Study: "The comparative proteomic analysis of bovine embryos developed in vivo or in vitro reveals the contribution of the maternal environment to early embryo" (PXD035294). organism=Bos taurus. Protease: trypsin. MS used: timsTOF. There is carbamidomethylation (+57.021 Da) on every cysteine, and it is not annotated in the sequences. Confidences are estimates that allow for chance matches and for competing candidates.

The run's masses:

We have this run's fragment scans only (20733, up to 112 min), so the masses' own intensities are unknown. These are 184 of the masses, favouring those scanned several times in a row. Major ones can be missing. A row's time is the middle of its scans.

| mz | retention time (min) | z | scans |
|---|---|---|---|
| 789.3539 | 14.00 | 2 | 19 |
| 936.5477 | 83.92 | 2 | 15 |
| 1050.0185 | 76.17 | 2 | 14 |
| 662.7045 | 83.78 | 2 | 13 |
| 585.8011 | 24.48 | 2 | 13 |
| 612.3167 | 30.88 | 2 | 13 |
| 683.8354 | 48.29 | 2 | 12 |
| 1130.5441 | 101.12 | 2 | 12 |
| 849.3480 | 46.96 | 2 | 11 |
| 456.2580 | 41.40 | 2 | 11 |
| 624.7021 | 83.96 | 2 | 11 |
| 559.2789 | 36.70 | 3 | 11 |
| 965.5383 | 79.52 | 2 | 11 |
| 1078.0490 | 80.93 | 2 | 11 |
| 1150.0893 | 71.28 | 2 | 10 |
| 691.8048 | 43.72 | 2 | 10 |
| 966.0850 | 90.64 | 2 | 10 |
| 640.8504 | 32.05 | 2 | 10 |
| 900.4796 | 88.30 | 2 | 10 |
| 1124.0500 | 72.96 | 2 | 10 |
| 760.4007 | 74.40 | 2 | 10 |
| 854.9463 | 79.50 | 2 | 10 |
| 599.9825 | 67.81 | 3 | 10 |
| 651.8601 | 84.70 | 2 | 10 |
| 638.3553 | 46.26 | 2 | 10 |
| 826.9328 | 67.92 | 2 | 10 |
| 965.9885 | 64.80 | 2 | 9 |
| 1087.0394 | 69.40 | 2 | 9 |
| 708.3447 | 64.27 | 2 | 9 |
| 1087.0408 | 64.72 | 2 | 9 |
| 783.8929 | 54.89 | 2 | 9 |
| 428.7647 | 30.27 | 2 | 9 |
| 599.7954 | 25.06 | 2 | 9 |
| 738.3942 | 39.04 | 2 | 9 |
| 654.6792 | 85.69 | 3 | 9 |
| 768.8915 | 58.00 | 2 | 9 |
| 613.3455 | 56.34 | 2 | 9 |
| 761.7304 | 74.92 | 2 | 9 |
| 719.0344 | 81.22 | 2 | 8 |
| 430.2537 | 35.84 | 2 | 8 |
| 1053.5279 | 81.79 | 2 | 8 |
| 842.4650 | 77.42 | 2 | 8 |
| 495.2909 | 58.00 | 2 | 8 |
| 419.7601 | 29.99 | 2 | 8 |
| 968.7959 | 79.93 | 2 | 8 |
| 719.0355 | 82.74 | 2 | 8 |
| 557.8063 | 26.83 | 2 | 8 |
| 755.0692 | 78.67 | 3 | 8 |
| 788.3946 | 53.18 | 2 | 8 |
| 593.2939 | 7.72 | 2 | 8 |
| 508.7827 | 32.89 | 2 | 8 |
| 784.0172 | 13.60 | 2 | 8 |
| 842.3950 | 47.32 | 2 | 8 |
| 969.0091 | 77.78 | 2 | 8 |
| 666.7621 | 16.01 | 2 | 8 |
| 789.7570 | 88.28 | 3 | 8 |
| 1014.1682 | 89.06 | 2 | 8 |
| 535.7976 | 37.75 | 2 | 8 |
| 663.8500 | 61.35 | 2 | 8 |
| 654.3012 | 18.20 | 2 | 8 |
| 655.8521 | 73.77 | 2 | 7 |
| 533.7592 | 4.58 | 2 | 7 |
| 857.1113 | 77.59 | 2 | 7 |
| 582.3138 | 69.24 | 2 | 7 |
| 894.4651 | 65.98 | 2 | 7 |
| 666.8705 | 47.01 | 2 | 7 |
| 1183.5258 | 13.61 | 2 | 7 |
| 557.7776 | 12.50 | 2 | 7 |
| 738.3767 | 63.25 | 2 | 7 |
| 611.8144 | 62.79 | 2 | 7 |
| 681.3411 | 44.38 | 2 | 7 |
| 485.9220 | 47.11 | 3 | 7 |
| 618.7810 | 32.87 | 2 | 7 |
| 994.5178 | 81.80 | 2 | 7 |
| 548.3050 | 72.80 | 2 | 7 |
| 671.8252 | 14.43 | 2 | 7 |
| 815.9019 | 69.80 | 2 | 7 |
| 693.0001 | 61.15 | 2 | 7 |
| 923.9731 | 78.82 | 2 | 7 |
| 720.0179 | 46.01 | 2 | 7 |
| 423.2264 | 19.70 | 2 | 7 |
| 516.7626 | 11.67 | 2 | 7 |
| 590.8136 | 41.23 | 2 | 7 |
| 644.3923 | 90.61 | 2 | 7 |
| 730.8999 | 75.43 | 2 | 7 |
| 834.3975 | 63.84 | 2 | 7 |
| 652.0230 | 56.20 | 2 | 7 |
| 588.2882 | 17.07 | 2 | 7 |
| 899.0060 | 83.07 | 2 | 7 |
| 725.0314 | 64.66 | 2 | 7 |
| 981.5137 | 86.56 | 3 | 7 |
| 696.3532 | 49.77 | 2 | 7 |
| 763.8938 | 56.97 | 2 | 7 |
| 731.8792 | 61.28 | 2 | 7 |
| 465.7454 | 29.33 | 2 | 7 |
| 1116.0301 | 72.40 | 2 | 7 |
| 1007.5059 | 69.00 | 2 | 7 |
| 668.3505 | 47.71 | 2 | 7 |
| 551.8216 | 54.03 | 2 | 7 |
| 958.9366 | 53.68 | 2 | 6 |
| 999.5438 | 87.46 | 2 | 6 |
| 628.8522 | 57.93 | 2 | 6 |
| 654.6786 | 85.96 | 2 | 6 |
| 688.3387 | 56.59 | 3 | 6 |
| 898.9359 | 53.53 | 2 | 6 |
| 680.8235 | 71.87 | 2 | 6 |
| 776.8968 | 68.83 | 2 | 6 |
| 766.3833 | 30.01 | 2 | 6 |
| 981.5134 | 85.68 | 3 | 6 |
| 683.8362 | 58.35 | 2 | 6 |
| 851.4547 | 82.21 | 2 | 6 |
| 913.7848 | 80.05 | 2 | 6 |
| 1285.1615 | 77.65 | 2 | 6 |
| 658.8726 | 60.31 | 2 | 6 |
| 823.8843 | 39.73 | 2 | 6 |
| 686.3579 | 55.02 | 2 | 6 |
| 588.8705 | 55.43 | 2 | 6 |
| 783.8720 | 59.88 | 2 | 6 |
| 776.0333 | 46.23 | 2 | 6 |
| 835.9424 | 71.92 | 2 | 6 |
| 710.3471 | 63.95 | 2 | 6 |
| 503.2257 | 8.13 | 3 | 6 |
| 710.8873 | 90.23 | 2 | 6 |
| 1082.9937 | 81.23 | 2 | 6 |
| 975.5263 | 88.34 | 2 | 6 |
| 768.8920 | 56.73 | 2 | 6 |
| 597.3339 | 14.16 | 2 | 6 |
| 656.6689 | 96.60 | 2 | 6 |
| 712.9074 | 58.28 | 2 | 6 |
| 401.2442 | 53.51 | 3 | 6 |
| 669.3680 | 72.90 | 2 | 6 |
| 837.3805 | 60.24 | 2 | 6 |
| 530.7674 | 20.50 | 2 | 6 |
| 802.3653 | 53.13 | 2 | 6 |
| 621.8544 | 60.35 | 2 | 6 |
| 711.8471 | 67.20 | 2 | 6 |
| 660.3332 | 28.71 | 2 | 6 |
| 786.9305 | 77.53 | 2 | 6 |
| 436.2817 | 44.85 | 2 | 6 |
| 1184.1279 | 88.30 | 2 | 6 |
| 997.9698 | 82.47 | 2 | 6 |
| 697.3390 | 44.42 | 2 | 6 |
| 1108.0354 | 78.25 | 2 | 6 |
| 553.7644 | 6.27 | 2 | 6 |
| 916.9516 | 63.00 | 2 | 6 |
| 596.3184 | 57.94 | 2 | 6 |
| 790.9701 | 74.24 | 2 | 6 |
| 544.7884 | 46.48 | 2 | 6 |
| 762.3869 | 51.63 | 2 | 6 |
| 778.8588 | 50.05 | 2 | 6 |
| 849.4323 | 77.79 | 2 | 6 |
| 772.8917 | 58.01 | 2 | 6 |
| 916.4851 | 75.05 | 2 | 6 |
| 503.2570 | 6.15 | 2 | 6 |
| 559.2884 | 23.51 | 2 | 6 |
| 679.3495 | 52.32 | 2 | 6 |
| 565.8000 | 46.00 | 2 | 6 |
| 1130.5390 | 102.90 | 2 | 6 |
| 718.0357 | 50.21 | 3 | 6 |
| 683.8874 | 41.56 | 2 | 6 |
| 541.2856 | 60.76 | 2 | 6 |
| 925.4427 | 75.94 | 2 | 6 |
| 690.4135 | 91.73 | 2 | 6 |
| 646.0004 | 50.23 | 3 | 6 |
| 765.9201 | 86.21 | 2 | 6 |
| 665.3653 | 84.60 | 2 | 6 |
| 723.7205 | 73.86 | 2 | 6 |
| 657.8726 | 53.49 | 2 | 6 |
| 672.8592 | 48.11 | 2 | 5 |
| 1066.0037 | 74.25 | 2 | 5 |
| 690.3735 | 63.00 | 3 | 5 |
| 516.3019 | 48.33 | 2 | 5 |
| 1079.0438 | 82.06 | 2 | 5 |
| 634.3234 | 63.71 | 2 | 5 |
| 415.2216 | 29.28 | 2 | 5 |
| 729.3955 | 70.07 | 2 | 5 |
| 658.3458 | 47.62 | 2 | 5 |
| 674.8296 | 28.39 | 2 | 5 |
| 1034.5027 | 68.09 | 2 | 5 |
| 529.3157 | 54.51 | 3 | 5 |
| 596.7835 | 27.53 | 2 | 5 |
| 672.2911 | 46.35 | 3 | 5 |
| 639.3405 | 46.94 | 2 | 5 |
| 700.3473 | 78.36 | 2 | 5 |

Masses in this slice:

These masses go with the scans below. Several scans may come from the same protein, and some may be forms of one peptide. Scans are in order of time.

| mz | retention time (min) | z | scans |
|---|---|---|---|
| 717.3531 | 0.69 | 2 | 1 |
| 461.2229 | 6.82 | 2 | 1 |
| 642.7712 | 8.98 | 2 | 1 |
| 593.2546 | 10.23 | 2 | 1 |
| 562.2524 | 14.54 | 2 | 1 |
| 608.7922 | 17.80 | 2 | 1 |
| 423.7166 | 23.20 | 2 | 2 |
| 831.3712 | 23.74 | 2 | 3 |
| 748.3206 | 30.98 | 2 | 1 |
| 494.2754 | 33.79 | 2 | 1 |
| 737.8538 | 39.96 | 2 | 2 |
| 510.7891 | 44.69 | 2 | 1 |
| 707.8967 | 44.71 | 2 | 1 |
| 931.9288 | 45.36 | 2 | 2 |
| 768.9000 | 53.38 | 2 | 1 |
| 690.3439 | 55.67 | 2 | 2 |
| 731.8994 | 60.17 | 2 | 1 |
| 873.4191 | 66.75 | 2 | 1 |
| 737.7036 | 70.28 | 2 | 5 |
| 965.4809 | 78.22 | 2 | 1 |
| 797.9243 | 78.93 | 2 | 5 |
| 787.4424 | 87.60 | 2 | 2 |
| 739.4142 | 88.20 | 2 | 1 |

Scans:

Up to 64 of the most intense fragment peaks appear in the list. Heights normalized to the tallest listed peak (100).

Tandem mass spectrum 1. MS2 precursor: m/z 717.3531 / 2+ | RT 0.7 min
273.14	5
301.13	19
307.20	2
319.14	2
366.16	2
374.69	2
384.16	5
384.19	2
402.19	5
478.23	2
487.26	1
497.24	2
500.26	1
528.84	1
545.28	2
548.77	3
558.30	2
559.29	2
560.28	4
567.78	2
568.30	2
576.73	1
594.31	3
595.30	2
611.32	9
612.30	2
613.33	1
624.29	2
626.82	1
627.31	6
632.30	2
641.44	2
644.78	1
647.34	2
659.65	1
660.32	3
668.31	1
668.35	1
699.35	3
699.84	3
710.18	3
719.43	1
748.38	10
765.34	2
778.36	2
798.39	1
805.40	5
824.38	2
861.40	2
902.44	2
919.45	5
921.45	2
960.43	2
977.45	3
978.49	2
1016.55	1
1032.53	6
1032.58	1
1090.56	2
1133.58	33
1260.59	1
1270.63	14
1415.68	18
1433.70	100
Shortlist:
* YHTINGHHAEVR (confidence 99%)
Peak identities: 1433.70 is precursor+; 1133.58 is y10+; 301.13 is b2+; 1270.63 is y11+; 748.38 is y6+; 611.32 is y5+; 627.31 is y11-NH3++; 1032.53 is y9+; 805.40 is y7+; 273.14 is a2+; 919.45 is y8+; 384.16 is b3-H2O+; 960.43 is b8+; 374.69 is y6++; 497.24 is b4-H2O+; 668.31 is b6-H2O+; 626.82 is y11-H2O++

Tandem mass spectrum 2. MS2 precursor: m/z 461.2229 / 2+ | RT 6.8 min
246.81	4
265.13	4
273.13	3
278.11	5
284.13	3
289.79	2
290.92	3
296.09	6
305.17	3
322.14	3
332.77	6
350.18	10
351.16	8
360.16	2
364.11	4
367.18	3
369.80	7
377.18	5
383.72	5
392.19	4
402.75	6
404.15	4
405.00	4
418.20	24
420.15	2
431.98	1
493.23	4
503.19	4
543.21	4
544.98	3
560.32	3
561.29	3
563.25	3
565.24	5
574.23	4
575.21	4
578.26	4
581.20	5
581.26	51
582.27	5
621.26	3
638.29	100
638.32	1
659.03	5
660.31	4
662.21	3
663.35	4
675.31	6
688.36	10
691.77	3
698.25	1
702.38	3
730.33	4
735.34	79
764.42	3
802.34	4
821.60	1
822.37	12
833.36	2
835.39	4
Shortlist:
* VSPGYGEGR (confidence 99%)
Peak identities: 638.29 is y6+; 735.34 is y7+; 581.26 is y5+; 418.20 is y4+; 822.37 is y8+; 278.11 is internal GYG; 621.26 is y6-NH3+; 563.25 is y5-H2O+

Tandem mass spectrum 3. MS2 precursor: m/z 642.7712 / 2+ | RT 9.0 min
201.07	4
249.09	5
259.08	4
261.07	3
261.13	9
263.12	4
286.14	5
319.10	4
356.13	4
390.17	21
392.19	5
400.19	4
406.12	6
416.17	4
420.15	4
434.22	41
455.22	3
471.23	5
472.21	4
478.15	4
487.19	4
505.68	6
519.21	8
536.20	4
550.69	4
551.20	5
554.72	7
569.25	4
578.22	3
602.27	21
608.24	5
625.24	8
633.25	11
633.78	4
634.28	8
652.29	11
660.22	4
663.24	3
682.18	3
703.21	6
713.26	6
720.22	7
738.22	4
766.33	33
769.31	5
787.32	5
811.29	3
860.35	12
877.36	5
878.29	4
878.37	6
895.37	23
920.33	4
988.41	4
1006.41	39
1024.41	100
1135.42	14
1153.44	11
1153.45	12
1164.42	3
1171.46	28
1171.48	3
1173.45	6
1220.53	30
Shortlist:
* M(+15.99)LELCCEGTR (confidence 30%)
* M(+15.99)ELLCCEGTR (confidence 15%)
* other (confidence 55%)
The peaks leave doubt about the order of one residue pair.
Peak identities, taking the likeliest candidate: 1024.41 is y8+; 1006.41 is y8-H2O+; 895.37 is y7+; 390.17 is b3+; 261.13 is b2+; 877.36 is y7-H2O+; 569.25 is y9++

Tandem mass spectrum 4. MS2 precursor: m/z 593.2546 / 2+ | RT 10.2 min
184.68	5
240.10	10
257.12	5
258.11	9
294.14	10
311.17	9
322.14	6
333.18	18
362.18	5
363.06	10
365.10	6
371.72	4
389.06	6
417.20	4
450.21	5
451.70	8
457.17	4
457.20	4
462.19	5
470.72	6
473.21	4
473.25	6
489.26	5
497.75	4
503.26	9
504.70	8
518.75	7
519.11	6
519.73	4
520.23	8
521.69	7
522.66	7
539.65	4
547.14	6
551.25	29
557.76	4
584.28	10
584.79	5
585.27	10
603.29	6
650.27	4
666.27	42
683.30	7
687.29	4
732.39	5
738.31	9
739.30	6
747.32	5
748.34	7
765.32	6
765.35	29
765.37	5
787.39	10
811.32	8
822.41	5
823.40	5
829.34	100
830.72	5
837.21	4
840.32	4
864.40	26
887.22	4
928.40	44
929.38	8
Shortlist:
* EQVYDAM(+15.99)GEK (confidence 99%)
Peak identities: 829.34 is y7+; 928.40 is y8+; 666.27 is y6+; 551.25 is y5+; 864.40 is y8-CH4SO+; 333.18 is y3+; 240.10 is b2-H2O+; 258.11 is b2+; 811.32 is y7-H2O+; 520.23 is b4+; 462.19 is y4-H2O+; 519.73 is y9-H2O++

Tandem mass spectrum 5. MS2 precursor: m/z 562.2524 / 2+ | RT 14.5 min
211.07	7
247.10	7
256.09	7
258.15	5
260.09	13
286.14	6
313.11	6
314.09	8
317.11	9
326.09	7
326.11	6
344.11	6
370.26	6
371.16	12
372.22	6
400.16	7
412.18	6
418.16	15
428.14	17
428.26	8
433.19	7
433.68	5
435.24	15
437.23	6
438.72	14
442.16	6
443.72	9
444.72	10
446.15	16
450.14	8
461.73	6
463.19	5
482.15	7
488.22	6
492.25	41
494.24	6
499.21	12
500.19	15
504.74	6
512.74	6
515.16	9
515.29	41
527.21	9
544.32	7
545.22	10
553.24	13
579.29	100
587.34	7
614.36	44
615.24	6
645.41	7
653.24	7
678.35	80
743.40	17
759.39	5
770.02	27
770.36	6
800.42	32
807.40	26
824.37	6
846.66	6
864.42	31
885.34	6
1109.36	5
Shortlist:
* SGDGEVSGLM(+15.99)R (confidence 99%)
Peak identities: 579.29 is y5+; 678.35 is y6+; 614.36 is y6-CH4SO+; 515.29 is y5-CH4SO+; 492.25 is y4+; 800.42 is y8-CH4SO+; 864.42 is y8+; 807.40 is y7+; 743.40 is y7-CH4SO+; 428.14 is b5-H2O+; 446.15 is b5+; 435.24 is y3+; 260.09 is b3+; 553.24 is precursor-H2O++; 545.22 is b6+; 317.11 is b4+; 527.21 is b6-H2O+; 428.26 is y4-CH4SO+; 286.14 is internal GEV

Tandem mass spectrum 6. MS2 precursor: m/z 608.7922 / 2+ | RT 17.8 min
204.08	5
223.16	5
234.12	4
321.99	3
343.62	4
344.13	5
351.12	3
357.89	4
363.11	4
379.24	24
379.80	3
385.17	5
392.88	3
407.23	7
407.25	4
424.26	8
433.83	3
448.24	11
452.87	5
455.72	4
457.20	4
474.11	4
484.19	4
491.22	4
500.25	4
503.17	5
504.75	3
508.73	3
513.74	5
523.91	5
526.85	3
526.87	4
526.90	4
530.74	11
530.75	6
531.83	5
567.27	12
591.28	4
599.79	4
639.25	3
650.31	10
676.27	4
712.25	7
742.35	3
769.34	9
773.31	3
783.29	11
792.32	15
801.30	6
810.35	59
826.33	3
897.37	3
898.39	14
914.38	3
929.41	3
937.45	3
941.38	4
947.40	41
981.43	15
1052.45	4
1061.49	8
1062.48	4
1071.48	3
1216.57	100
Shortlist:
* GVLHCAMETAK (confidence 99%)
Peak identities: 1216.57 is precursor+; 810.35 is y7+; 947.40 is y8+; 379.24 is a4+; 792.32 is y7-H2O+; 981.43 is b9-H2O+; 898.39 is b8+; 567.27 is b5+; 448.24 is y4+; 650.31 is y6+; 769.34 is b7+; 530.75 is y9++; 385.17 is b7++; 599.79 is precursor-H2O++; 491.22 is b9-H2O++; 407.25 is b4+; 1052.45 is b10-H2O+; 929.41 is y8-H2O+

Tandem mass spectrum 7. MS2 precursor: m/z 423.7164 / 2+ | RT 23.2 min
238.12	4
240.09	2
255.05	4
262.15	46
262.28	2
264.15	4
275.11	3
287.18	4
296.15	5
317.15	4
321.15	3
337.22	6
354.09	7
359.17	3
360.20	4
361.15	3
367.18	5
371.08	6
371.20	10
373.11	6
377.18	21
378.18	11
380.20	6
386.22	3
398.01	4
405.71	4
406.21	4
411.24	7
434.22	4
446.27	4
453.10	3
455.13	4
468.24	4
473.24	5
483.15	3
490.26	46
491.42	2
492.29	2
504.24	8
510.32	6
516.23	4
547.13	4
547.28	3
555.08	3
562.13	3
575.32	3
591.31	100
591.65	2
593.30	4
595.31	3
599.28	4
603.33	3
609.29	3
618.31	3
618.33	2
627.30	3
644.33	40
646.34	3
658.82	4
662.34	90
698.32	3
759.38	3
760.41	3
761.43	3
Shortlist:
* TTPGLDSR (confidence 99%)
Peak identities: 490.26 is y4+; 262.15 is y2+; 644.33 is y6+; 377.18 is y3+; 473.24 is y4-NH3+; 359.17 is y3-H2O+; 547.28 is y5+; 627.30 is y6-NH3+

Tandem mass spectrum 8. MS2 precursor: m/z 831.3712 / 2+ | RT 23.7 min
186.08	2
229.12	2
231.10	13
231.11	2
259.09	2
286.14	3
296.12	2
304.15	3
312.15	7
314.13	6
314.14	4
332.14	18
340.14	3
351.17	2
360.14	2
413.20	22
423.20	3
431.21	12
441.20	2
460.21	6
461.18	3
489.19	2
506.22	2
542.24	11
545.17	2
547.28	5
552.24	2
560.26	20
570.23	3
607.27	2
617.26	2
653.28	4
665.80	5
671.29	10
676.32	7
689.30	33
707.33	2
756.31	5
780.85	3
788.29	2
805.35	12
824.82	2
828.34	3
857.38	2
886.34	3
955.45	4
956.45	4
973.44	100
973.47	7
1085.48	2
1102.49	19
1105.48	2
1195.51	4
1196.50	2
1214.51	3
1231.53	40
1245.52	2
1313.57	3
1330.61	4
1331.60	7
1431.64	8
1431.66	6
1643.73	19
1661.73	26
Shortlist:
* TETVEEPAEEEEAAK (confidence 99%)
Peak identities: 973.44 is y9+; 1231.53 is y11+; 689.30 is b6+; 1661.73 is precursor+; 413.20 is b4-H2O+; 560.26 is b5+; 1102.49 is y10+; 332.14 is b3+; 231.10 is b2+; 805.35 is y7+; 431.21 is b4+; 542.24 is b5-H2O+; 671.29 is b6-H2O+; 1431.64 is y13+; 676.32 is y6+; 1331.60 is y12+ 13C; 314.13 is b3-H2O+; 547.28 is y5+; 665.80 is y12++; 956.45 is y9-H2O+ 13C; 1330.61 is y12+; 955.45 is y9-H2O+; 1313.57 is y12-NH3+; 304.15 is a3+; 1214.51 is y11-NH3+; 780.85 is y14++; 857.38 is b8+; 259.09 is internal EE; 607.27 is y11-H2O++; 707.33 is y13-H2O++; 229.12 is internal VE

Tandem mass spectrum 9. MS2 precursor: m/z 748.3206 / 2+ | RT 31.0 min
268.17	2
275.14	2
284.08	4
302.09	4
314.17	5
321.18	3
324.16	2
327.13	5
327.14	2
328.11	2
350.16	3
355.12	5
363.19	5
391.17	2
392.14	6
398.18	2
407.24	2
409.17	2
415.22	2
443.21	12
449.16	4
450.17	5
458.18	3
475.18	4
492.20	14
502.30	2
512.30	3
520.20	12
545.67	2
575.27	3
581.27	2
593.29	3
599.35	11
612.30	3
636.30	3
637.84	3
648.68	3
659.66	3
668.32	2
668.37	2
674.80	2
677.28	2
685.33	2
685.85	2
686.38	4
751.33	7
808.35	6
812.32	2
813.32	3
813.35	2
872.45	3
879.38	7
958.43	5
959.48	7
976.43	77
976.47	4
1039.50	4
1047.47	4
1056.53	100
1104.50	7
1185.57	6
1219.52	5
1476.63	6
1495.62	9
Shortlist:
* FEDGAPAGDCLSEK (confidence 99%)
Peak identities: 976.43 is y9+; 520.20 is b5+; 1495.62 is precursor+; 751.33 is y6+; 879.38 is y8+; 1104.50 is y11+; 392.14 is b3+; 808.35 is y7+; 363.19 is y3+; 958.43 is y9-H2O+; 1219.52 is y12+; 302.09 is internal EDG; 449.16 is b4+; 1047.47 is y10+; 636.30 is y5+; 674.80 is y13++

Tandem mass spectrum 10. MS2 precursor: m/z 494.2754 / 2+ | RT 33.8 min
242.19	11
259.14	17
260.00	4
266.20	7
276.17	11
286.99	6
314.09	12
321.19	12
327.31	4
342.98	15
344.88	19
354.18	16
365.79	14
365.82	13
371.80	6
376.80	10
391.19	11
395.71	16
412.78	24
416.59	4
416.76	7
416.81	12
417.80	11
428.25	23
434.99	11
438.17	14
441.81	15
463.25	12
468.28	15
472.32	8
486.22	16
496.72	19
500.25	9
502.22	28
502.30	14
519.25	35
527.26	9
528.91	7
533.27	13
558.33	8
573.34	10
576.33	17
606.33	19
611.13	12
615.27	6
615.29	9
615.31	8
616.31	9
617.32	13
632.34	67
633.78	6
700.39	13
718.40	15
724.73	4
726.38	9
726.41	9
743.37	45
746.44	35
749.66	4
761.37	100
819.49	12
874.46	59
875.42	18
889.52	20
Shortlist:
* LLELQDTR (confidence 99%)
Peak identities: 761.37 is y6+; 632.34 is y5+; 874.46 is y7+; 743.37 is y6-H2O+; 519.25 is y4+; 502.22 is y4-NH3+; 259.14 is y2-NH3+; 486.22 is internal ELQD; 276.17 is y2+; 391.19 is y3+; 615.31 is y5-NH3+

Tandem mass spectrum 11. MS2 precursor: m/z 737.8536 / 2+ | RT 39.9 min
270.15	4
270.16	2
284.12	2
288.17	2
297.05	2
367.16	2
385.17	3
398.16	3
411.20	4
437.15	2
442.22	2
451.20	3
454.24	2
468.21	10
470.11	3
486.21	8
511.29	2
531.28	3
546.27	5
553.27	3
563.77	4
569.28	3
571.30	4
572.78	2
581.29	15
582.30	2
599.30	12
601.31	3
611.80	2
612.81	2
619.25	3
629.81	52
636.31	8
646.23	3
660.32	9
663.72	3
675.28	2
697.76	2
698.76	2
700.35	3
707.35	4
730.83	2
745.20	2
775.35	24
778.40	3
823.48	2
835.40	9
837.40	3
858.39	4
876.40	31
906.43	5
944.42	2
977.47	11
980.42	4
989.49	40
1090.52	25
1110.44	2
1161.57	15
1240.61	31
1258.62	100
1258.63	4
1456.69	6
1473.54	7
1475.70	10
Shortlist:
* TDPATLTDEEINR (confidence 99%)
Peak identities: 629.81 is y11++; 989.49 is y8+; 1240.61 is y11-H2O+; 876.40 is y7+; 1090.52 is y9+; 775.35 is y6+; 581.29 is y10++; 1161.57 is y10+; 599.30 is b6+; 468.21 is b5-H2O+; 660.32 is y5+; 486.21 is b5+; 858.39 is y7-H2O+; 270.15 is internal PAT; 1258.63 is y11+; 700.35 is b7+; 531.28 is y4+; 385.17 is b4+; 572.78 is y10-NH3++; 367.16 is b4-H2O+; 944.42 is b9+

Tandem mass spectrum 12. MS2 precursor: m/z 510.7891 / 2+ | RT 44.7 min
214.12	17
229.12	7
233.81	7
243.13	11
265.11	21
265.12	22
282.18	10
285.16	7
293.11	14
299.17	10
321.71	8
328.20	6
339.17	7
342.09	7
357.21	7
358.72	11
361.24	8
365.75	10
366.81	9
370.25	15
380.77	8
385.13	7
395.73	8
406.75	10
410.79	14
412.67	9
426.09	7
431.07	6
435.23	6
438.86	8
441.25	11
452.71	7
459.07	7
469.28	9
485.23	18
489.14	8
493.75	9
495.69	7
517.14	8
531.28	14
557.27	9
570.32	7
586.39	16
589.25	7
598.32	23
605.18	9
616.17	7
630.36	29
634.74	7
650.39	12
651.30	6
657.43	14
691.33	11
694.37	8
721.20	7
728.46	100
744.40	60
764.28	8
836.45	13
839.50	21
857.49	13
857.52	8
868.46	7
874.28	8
Shortlist:
* YEAAVNLLK (confidence 99%)
Peak identities: 728.46 is y7+; 265.12 is a2+; 839.50 is y8-H2O+; 586.39 is y5+; 657.43 is y6+; 293.11 is b2+; 857.52 is y8+

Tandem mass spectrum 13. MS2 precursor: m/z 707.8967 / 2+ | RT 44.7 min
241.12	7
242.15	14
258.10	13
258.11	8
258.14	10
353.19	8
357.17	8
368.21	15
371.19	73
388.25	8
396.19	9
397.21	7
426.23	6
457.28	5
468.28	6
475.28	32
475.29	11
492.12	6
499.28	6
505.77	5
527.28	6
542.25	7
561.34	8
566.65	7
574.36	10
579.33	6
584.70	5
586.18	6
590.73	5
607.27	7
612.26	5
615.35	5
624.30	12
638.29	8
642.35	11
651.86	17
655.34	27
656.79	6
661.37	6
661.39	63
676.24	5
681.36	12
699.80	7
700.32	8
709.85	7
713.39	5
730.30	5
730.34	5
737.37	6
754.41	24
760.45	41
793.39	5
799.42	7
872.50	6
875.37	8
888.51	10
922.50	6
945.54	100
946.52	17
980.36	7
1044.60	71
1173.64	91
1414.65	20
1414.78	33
Shortlist:
* LQEVGQVSVSLQK (confidence 99%)
Peak identities: 945.54 is y9+; 1173.64 is y11+; 371.19 is b3+; 1044.60 is y10+; 661.39 is y6+; 760.45 is y7+; 1414.78 is precursor+; 655.34 is b6+; 754.41 is b7+; 242.15 is b2+; 475.29 is y4+; 642.35 is y12-H2O++; 258.14 is y2-NH3+; 888.51 is y8+; 574.36 is y5+; 388.25 is y3+; 527.28 is b5+; 737.37 is b7-NH3+; 922.50 is b9-H2O+; 457.28 is y4-H2O+

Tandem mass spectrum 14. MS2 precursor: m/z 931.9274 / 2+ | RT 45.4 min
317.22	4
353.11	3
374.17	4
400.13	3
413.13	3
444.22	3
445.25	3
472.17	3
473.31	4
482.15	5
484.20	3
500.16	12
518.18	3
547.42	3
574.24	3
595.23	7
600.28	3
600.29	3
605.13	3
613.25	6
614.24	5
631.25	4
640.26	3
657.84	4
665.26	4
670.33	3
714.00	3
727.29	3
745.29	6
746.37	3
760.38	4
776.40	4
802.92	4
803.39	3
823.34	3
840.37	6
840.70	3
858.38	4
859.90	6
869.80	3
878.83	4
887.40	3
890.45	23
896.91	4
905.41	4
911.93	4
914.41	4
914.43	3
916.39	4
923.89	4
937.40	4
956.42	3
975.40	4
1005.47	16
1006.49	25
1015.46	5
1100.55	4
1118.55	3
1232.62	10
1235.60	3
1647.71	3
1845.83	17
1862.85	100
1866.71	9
Shortlist:
* EEDGSLNLDGGDSTGVVAK (confidence 90%)
Peak identities: 1862.85 is precursor+; 890.45 is y10+; 1005.47 is y11+; 500.16 is b5-H2O+; 1232.62 is y13+; 840.37 is b8-H2O+; 613.25 is b6-H2O+; 745.29 is b7+; 631.25 is b6+; 776.40 is y8+; 473.31 is y5+; 858.38 is b8+; 1100.55 is y12-H2O+; 317.22 is y3+; 413.13 is b4-H2O+; 1118.55 is y12+; 727.29 is b7-H2O+; 518.18 is b5+

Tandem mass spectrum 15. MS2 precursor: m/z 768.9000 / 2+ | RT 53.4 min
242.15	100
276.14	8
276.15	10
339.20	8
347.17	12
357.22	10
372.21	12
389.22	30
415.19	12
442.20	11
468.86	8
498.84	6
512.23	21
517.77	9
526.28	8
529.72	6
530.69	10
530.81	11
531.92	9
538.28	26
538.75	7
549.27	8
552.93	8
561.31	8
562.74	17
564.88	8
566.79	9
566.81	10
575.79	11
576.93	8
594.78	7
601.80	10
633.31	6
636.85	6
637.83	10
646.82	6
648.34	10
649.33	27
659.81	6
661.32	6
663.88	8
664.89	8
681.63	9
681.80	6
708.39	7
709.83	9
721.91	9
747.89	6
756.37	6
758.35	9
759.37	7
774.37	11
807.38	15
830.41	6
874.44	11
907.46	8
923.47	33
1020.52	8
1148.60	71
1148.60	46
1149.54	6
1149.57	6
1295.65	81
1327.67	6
Shortlist:
* LQFPQSQAVYVEK (confidence 99%)
Peak identities: 242.15 is b2+; 1295.65 is y11+; 1148.60 is y10+; 923.47 is y8+; 389.22 is b3+; 538.28 is y4+; 415.19 is internal QSQA; 357.22 is y3-H2O+; 648.34 is y11++; 276.15 is y2+; 517.77 is y9-NH3++; 526.28 is y9++; 276.14 is internal QF; 708.39 is y6+

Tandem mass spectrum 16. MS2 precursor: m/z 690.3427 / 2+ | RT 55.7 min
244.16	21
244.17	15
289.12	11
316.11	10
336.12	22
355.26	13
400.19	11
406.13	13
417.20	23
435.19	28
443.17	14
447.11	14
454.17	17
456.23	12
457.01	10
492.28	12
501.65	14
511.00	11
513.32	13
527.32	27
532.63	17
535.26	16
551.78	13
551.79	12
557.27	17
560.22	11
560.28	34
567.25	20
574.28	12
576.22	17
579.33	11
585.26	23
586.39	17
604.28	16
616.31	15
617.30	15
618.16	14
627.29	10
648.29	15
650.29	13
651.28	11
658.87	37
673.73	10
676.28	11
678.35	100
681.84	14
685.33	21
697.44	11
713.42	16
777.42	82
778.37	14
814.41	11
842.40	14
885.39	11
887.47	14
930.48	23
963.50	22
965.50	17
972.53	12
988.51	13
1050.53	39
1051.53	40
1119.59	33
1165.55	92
Shortlist:
* TIDSWVSTM(+15.99)VPK (confidence 99%)
Peak identities: 678.35 is y6+; 1165.55 is y10+; 777.42 is y7+; 1051.53 is y9+ 13C; 1050.53 is y9+; 435.19 is internal VSTM(+15.99); 527.32 is y5-CH4SO+; 417.20 is b4+; 585.26 is b5-H2O+; 336.12 is internal STM(+15.99); 963.50 is y8+; 244.16 is y2+; 681.84 is precursor-NH3++; 574.28 is y5-NH3+

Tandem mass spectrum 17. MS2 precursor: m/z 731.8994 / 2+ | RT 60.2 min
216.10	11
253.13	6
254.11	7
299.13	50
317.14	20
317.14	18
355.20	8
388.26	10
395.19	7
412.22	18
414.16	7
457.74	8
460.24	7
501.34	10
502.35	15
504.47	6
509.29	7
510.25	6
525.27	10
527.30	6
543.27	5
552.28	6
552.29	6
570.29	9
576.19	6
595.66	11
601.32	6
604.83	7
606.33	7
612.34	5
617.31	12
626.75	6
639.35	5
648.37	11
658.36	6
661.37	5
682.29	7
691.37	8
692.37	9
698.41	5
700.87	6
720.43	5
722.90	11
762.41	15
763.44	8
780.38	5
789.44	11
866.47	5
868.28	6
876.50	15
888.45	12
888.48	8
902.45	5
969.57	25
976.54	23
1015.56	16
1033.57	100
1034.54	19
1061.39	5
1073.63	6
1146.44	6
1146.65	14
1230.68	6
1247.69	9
Shortlist:
* TNTIGTLNM(+15.99)LGLAK (confidence 99%)
Peak identities: 1033.57 is y10+; 299.13 is b3-H2O+; 969.57 is y10-CH4SO+; 976.54 is y9+; 317.14 is b3+; 412.22 is b4-H2O+; 1015.56 is y10-H2O+; 762.41 is y7+; 1146.65 is y11+; 722.90 is precursor-H2O++; 648.37 is y6+; 388.26 is y4+; 501.34 is y5+; 570.29 is b6-H2O+; 1247.69 is y12+; 1230.68 is y12-NH3+; 698.41 is y7-CH4SO+

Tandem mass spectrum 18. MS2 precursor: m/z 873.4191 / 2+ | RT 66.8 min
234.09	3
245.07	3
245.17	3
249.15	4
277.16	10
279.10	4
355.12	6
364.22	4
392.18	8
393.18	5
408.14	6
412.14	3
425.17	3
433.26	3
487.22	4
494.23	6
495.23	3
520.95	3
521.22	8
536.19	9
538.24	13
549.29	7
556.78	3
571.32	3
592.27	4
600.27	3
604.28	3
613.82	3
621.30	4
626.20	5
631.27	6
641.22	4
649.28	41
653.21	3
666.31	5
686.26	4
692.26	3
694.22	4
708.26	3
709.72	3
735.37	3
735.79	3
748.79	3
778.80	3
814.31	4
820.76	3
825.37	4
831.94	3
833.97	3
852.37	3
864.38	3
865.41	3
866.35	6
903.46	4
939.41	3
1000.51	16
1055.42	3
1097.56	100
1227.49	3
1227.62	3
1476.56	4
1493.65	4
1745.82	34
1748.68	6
Shortlist:
* IYDEQPPNVEEWVK (confidence 90%)
Peak identities: 1097.56 is y9+; 649.28 is b5+; 1000.51 is y8+; 277.16 is b2+; 392.18 is b3+; 521.22 is b4+; 549.29 is y9++; 631.27 is b5-H2O+; 666.31 is internal PPNVEE; 825.37 is b7-H2O+; 279.10 is internal YD; 903.46 is y7+; 249.15 is a2+; 939.41 is b8-H2O+

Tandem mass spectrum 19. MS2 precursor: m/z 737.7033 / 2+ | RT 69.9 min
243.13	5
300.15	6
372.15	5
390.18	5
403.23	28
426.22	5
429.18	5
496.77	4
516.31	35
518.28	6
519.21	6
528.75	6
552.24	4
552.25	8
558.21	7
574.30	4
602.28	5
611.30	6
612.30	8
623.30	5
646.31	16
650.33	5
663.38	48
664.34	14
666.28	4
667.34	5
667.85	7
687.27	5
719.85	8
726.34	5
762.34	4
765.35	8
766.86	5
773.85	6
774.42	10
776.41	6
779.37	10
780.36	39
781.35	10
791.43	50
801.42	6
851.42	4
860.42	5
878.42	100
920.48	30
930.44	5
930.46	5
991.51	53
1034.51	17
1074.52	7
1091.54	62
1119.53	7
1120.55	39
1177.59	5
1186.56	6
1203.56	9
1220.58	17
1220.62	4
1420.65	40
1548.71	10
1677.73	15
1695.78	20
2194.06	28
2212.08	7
Shortlist: unidentified

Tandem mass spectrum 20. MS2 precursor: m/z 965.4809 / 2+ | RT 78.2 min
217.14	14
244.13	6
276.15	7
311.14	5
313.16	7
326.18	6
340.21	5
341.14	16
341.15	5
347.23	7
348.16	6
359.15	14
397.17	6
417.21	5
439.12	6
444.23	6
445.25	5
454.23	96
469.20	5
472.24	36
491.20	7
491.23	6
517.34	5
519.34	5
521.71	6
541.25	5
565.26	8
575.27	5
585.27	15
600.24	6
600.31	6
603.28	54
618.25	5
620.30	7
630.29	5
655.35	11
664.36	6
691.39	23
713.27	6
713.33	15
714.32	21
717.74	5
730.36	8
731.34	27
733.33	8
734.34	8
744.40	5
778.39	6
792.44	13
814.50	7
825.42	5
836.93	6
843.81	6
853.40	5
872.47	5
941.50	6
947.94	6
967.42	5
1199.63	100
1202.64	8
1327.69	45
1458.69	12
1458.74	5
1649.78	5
Shortlist:
* DAATIMQPYFTSSGLVTK (confidence 99%)
Peak identities: 1199.63 is y11+; 454.23 is b5-H2O+; 603.28 is b6+; 1327.69 is y12+; 472.24 is b5+; 731.34 is b7+; 691.39 is y7+; 714.32 is b7-NH3+; 341.14 is b4-H2O+; 585.27 is b6-H2O+; 713.33 is b7-H2O+; 359.15 is b4+; 792.44 is y8+; 655.35 is y12-H2O++; 347.23 is y3+; 664.36 is y12++; 836.93 is y15++; 600.31 is y11++; 517.34 is y5+; 417.21 is internal ATIM; 872.47 is y16++; 311.14 is internal YF; 1458.74 is y13+

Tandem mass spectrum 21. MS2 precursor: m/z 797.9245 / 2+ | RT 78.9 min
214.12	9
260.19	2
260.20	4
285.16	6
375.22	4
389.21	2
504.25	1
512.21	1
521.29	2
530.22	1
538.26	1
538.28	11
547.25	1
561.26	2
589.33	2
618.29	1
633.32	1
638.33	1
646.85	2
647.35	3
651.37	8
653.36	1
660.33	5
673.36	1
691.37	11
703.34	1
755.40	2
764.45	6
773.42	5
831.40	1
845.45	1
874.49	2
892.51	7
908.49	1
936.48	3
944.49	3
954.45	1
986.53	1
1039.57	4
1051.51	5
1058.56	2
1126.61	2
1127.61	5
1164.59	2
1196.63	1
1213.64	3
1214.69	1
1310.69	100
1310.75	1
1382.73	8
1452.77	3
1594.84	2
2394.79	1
Shortlist:
* AAAAPSSFQLLYDLK (confidence 99%)
Peak identities: 1310.69 is y11+; 538.28 is y4+; 691.37 is y12++; 214.12 is b3+; 651.37 is y5+; 892.51 is y7+; 285.16 is b4+; 764.45 is y6+; 660.33 is internal PSSFQL; 260.20 is y2+; 1039.57 is y8+; 375.22 is y3+; 1213.64 is y10+; 944.49 is b10+; 1452.77 is y13+; 647.35 is y11-NH3++; 1594.84 is precursor+; 874.49 is y7-H2O+; 1126.61 is y9+; 646.85 is y11-H2O++; 703.34 is b8+; 547.25 is internal PSSFQ; 538.26 is b7-H2O+; 1196.63 is y10-NH3+; 831.40 is b9+

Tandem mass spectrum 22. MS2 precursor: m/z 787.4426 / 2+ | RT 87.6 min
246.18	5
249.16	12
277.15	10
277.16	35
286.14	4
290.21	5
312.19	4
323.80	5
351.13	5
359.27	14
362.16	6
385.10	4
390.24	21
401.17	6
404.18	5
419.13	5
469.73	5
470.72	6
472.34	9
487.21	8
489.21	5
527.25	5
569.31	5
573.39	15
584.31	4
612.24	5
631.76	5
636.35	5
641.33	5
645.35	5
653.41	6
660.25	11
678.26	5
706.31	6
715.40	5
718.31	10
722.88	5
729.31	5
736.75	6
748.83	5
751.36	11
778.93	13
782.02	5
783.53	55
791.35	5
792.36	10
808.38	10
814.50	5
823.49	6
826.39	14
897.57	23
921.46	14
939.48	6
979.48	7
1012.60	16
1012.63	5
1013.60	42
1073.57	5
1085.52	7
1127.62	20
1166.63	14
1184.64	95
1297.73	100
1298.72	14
Shortlist:
* IYIGDDNPLTLIVK (confidence 99%)
Peak identities: 1297.73 is y12+; 1184.64 is y11+; 783.53 is y7+; 277.16 is b2+; 897.57 is y8+; 390.24 is b3+; 1127.62 is y10+; 1012.60 is y9+; 573.39 is y5+; 359.27 is y3+; 1166.63 is y11-H2O+; 778.93 is precursor-NH3++; 249.16 is a2+; 472.34 is y4+; 1085.52 is b10-NH3+; 791.35 is b7+; 246.18 is y2+; 286.14 is internal IGD; 312.19 is internal PLT; 584.31 is y11-NH3++

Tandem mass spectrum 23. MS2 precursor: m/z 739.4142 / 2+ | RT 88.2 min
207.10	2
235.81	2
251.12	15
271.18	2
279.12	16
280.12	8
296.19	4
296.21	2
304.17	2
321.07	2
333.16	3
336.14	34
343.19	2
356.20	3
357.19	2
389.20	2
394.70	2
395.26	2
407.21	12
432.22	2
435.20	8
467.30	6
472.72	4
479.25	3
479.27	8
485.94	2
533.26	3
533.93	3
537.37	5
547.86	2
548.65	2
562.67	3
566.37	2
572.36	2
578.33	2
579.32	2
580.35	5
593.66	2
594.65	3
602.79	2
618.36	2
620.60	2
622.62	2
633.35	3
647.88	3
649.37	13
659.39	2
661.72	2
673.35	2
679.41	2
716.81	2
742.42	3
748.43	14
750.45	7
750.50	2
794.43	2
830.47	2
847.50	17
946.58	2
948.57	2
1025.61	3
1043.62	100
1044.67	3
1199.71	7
Shortlist:
* MFGVPVVVAVNAFK (confidence 99%)
Peak identities: 1043.62 is y10+; 336.14 is b3+; 847.50 is y8+; 279.12 is b2+; 251.12 is a2+; 748.43 is y7+; 649.37 is y6+; 407.21 is a4+; 479.27 is y4+; 435.20 is b4+; 1199.71 is y12+; 296.19 is internal VPV; 304.17 is internal FGV; 946.58 is y9+; 578.33 is y5+; 830.47 is y8-NH3+; 395.26 is internal VPVV

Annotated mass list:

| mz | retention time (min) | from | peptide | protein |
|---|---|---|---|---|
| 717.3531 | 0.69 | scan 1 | YHTINGHHAEVR | Heterogeneous nuclear ribonucleoproteins A2/B1 (A0A3Q1NDV9) |
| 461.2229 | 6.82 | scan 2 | VSPGYGEGR | Heterogeneous nuclear ribonucleoproteins A2/B1 (A0A3Q1NDV9) |
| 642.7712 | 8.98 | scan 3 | M(+15.99)LELCCEGTR (only a guess) | - |
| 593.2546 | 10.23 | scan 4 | EQVYDAM(+15.99)GEK | NASP |
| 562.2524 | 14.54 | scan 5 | SGDGEVSGLM(+15.99)R | TRIM28 |
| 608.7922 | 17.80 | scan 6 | GVLHCAMETAK | SLC25A10 |
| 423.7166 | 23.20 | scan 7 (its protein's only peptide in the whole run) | TTPGLDSR | CNR2 (rests on one peptide) |
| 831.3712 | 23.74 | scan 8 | TETVEEPAEEEEAAK | HSP90B1 |
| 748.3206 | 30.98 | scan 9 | FEDGAPAGDCLSEK | TRAP1 |
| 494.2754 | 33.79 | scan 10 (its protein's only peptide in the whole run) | LLELQDTR | TARS2 (rests on one peptide) |
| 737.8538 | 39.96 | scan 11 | TDPATLTDEEINR | MTHFD1 |
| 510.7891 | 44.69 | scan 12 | YEAAVNLLK | WDR36 |
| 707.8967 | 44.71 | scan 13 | LQEVGQVSVSLQK | ITGAV |
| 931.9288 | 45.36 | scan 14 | EEDGSLNLDGGDSTGVVAK | TRIM28 |
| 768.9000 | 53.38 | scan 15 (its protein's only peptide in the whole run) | LQFPQSQAVYVEK | ZNHIT6 (rests on one peptide) |
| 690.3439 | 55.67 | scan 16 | TIDSWVSTM(+15.99)VPK | SERPINE2 |
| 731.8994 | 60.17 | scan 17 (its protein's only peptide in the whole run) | TNTIGTLNM(+15.99)LGLAK | UXS1 (rests on one peptide) |
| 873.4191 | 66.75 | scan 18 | IYDEQPPNVEEWVK | OCLN |
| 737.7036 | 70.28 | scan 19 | unknown | - |
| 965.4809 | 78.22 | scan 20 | DAATIMQPYFTSSGLVTK | DYNC1H1 |
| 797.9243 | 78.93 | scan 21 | AAAAPSSFQLLYDLK | MTHFD1 |
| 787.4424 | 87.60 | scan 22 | IYIGDDNPLTLIVK | ITGAV |
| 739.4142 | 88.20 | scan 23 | MFGVPVVVAVNAFK | MTHFD1 |

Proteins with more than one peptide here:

- Scans 1 and 2: 2 peptides of Heterogeneous nuclear ribonucleoproteins A2/B1 (LOC538435, A0A3Q1NDV9). These scans cover residues 182-193 and 267-275 of its 372 residues.
- Scans 5 and 14: 2 peptides of Transcription intermediary factor 1-beta (TRIM28, E1BJG5). These scans cover residues 476-486 and 680-698 of its 838 residues.
- Scans 11, 21 and 23: 3 peptides of C-1-tetrahydrofolate synthase, cytoplasmic (MTHFD1, A4FUD0). These scans cover residues 505-517, 747-760 and 805-819 of its 935 residues.
- Scans 13 and 22: 2 peptides of Integrin alpha-V (ITGAV, P80746). These scans cover residues 339-351 and 647-660 of its 1048 residues.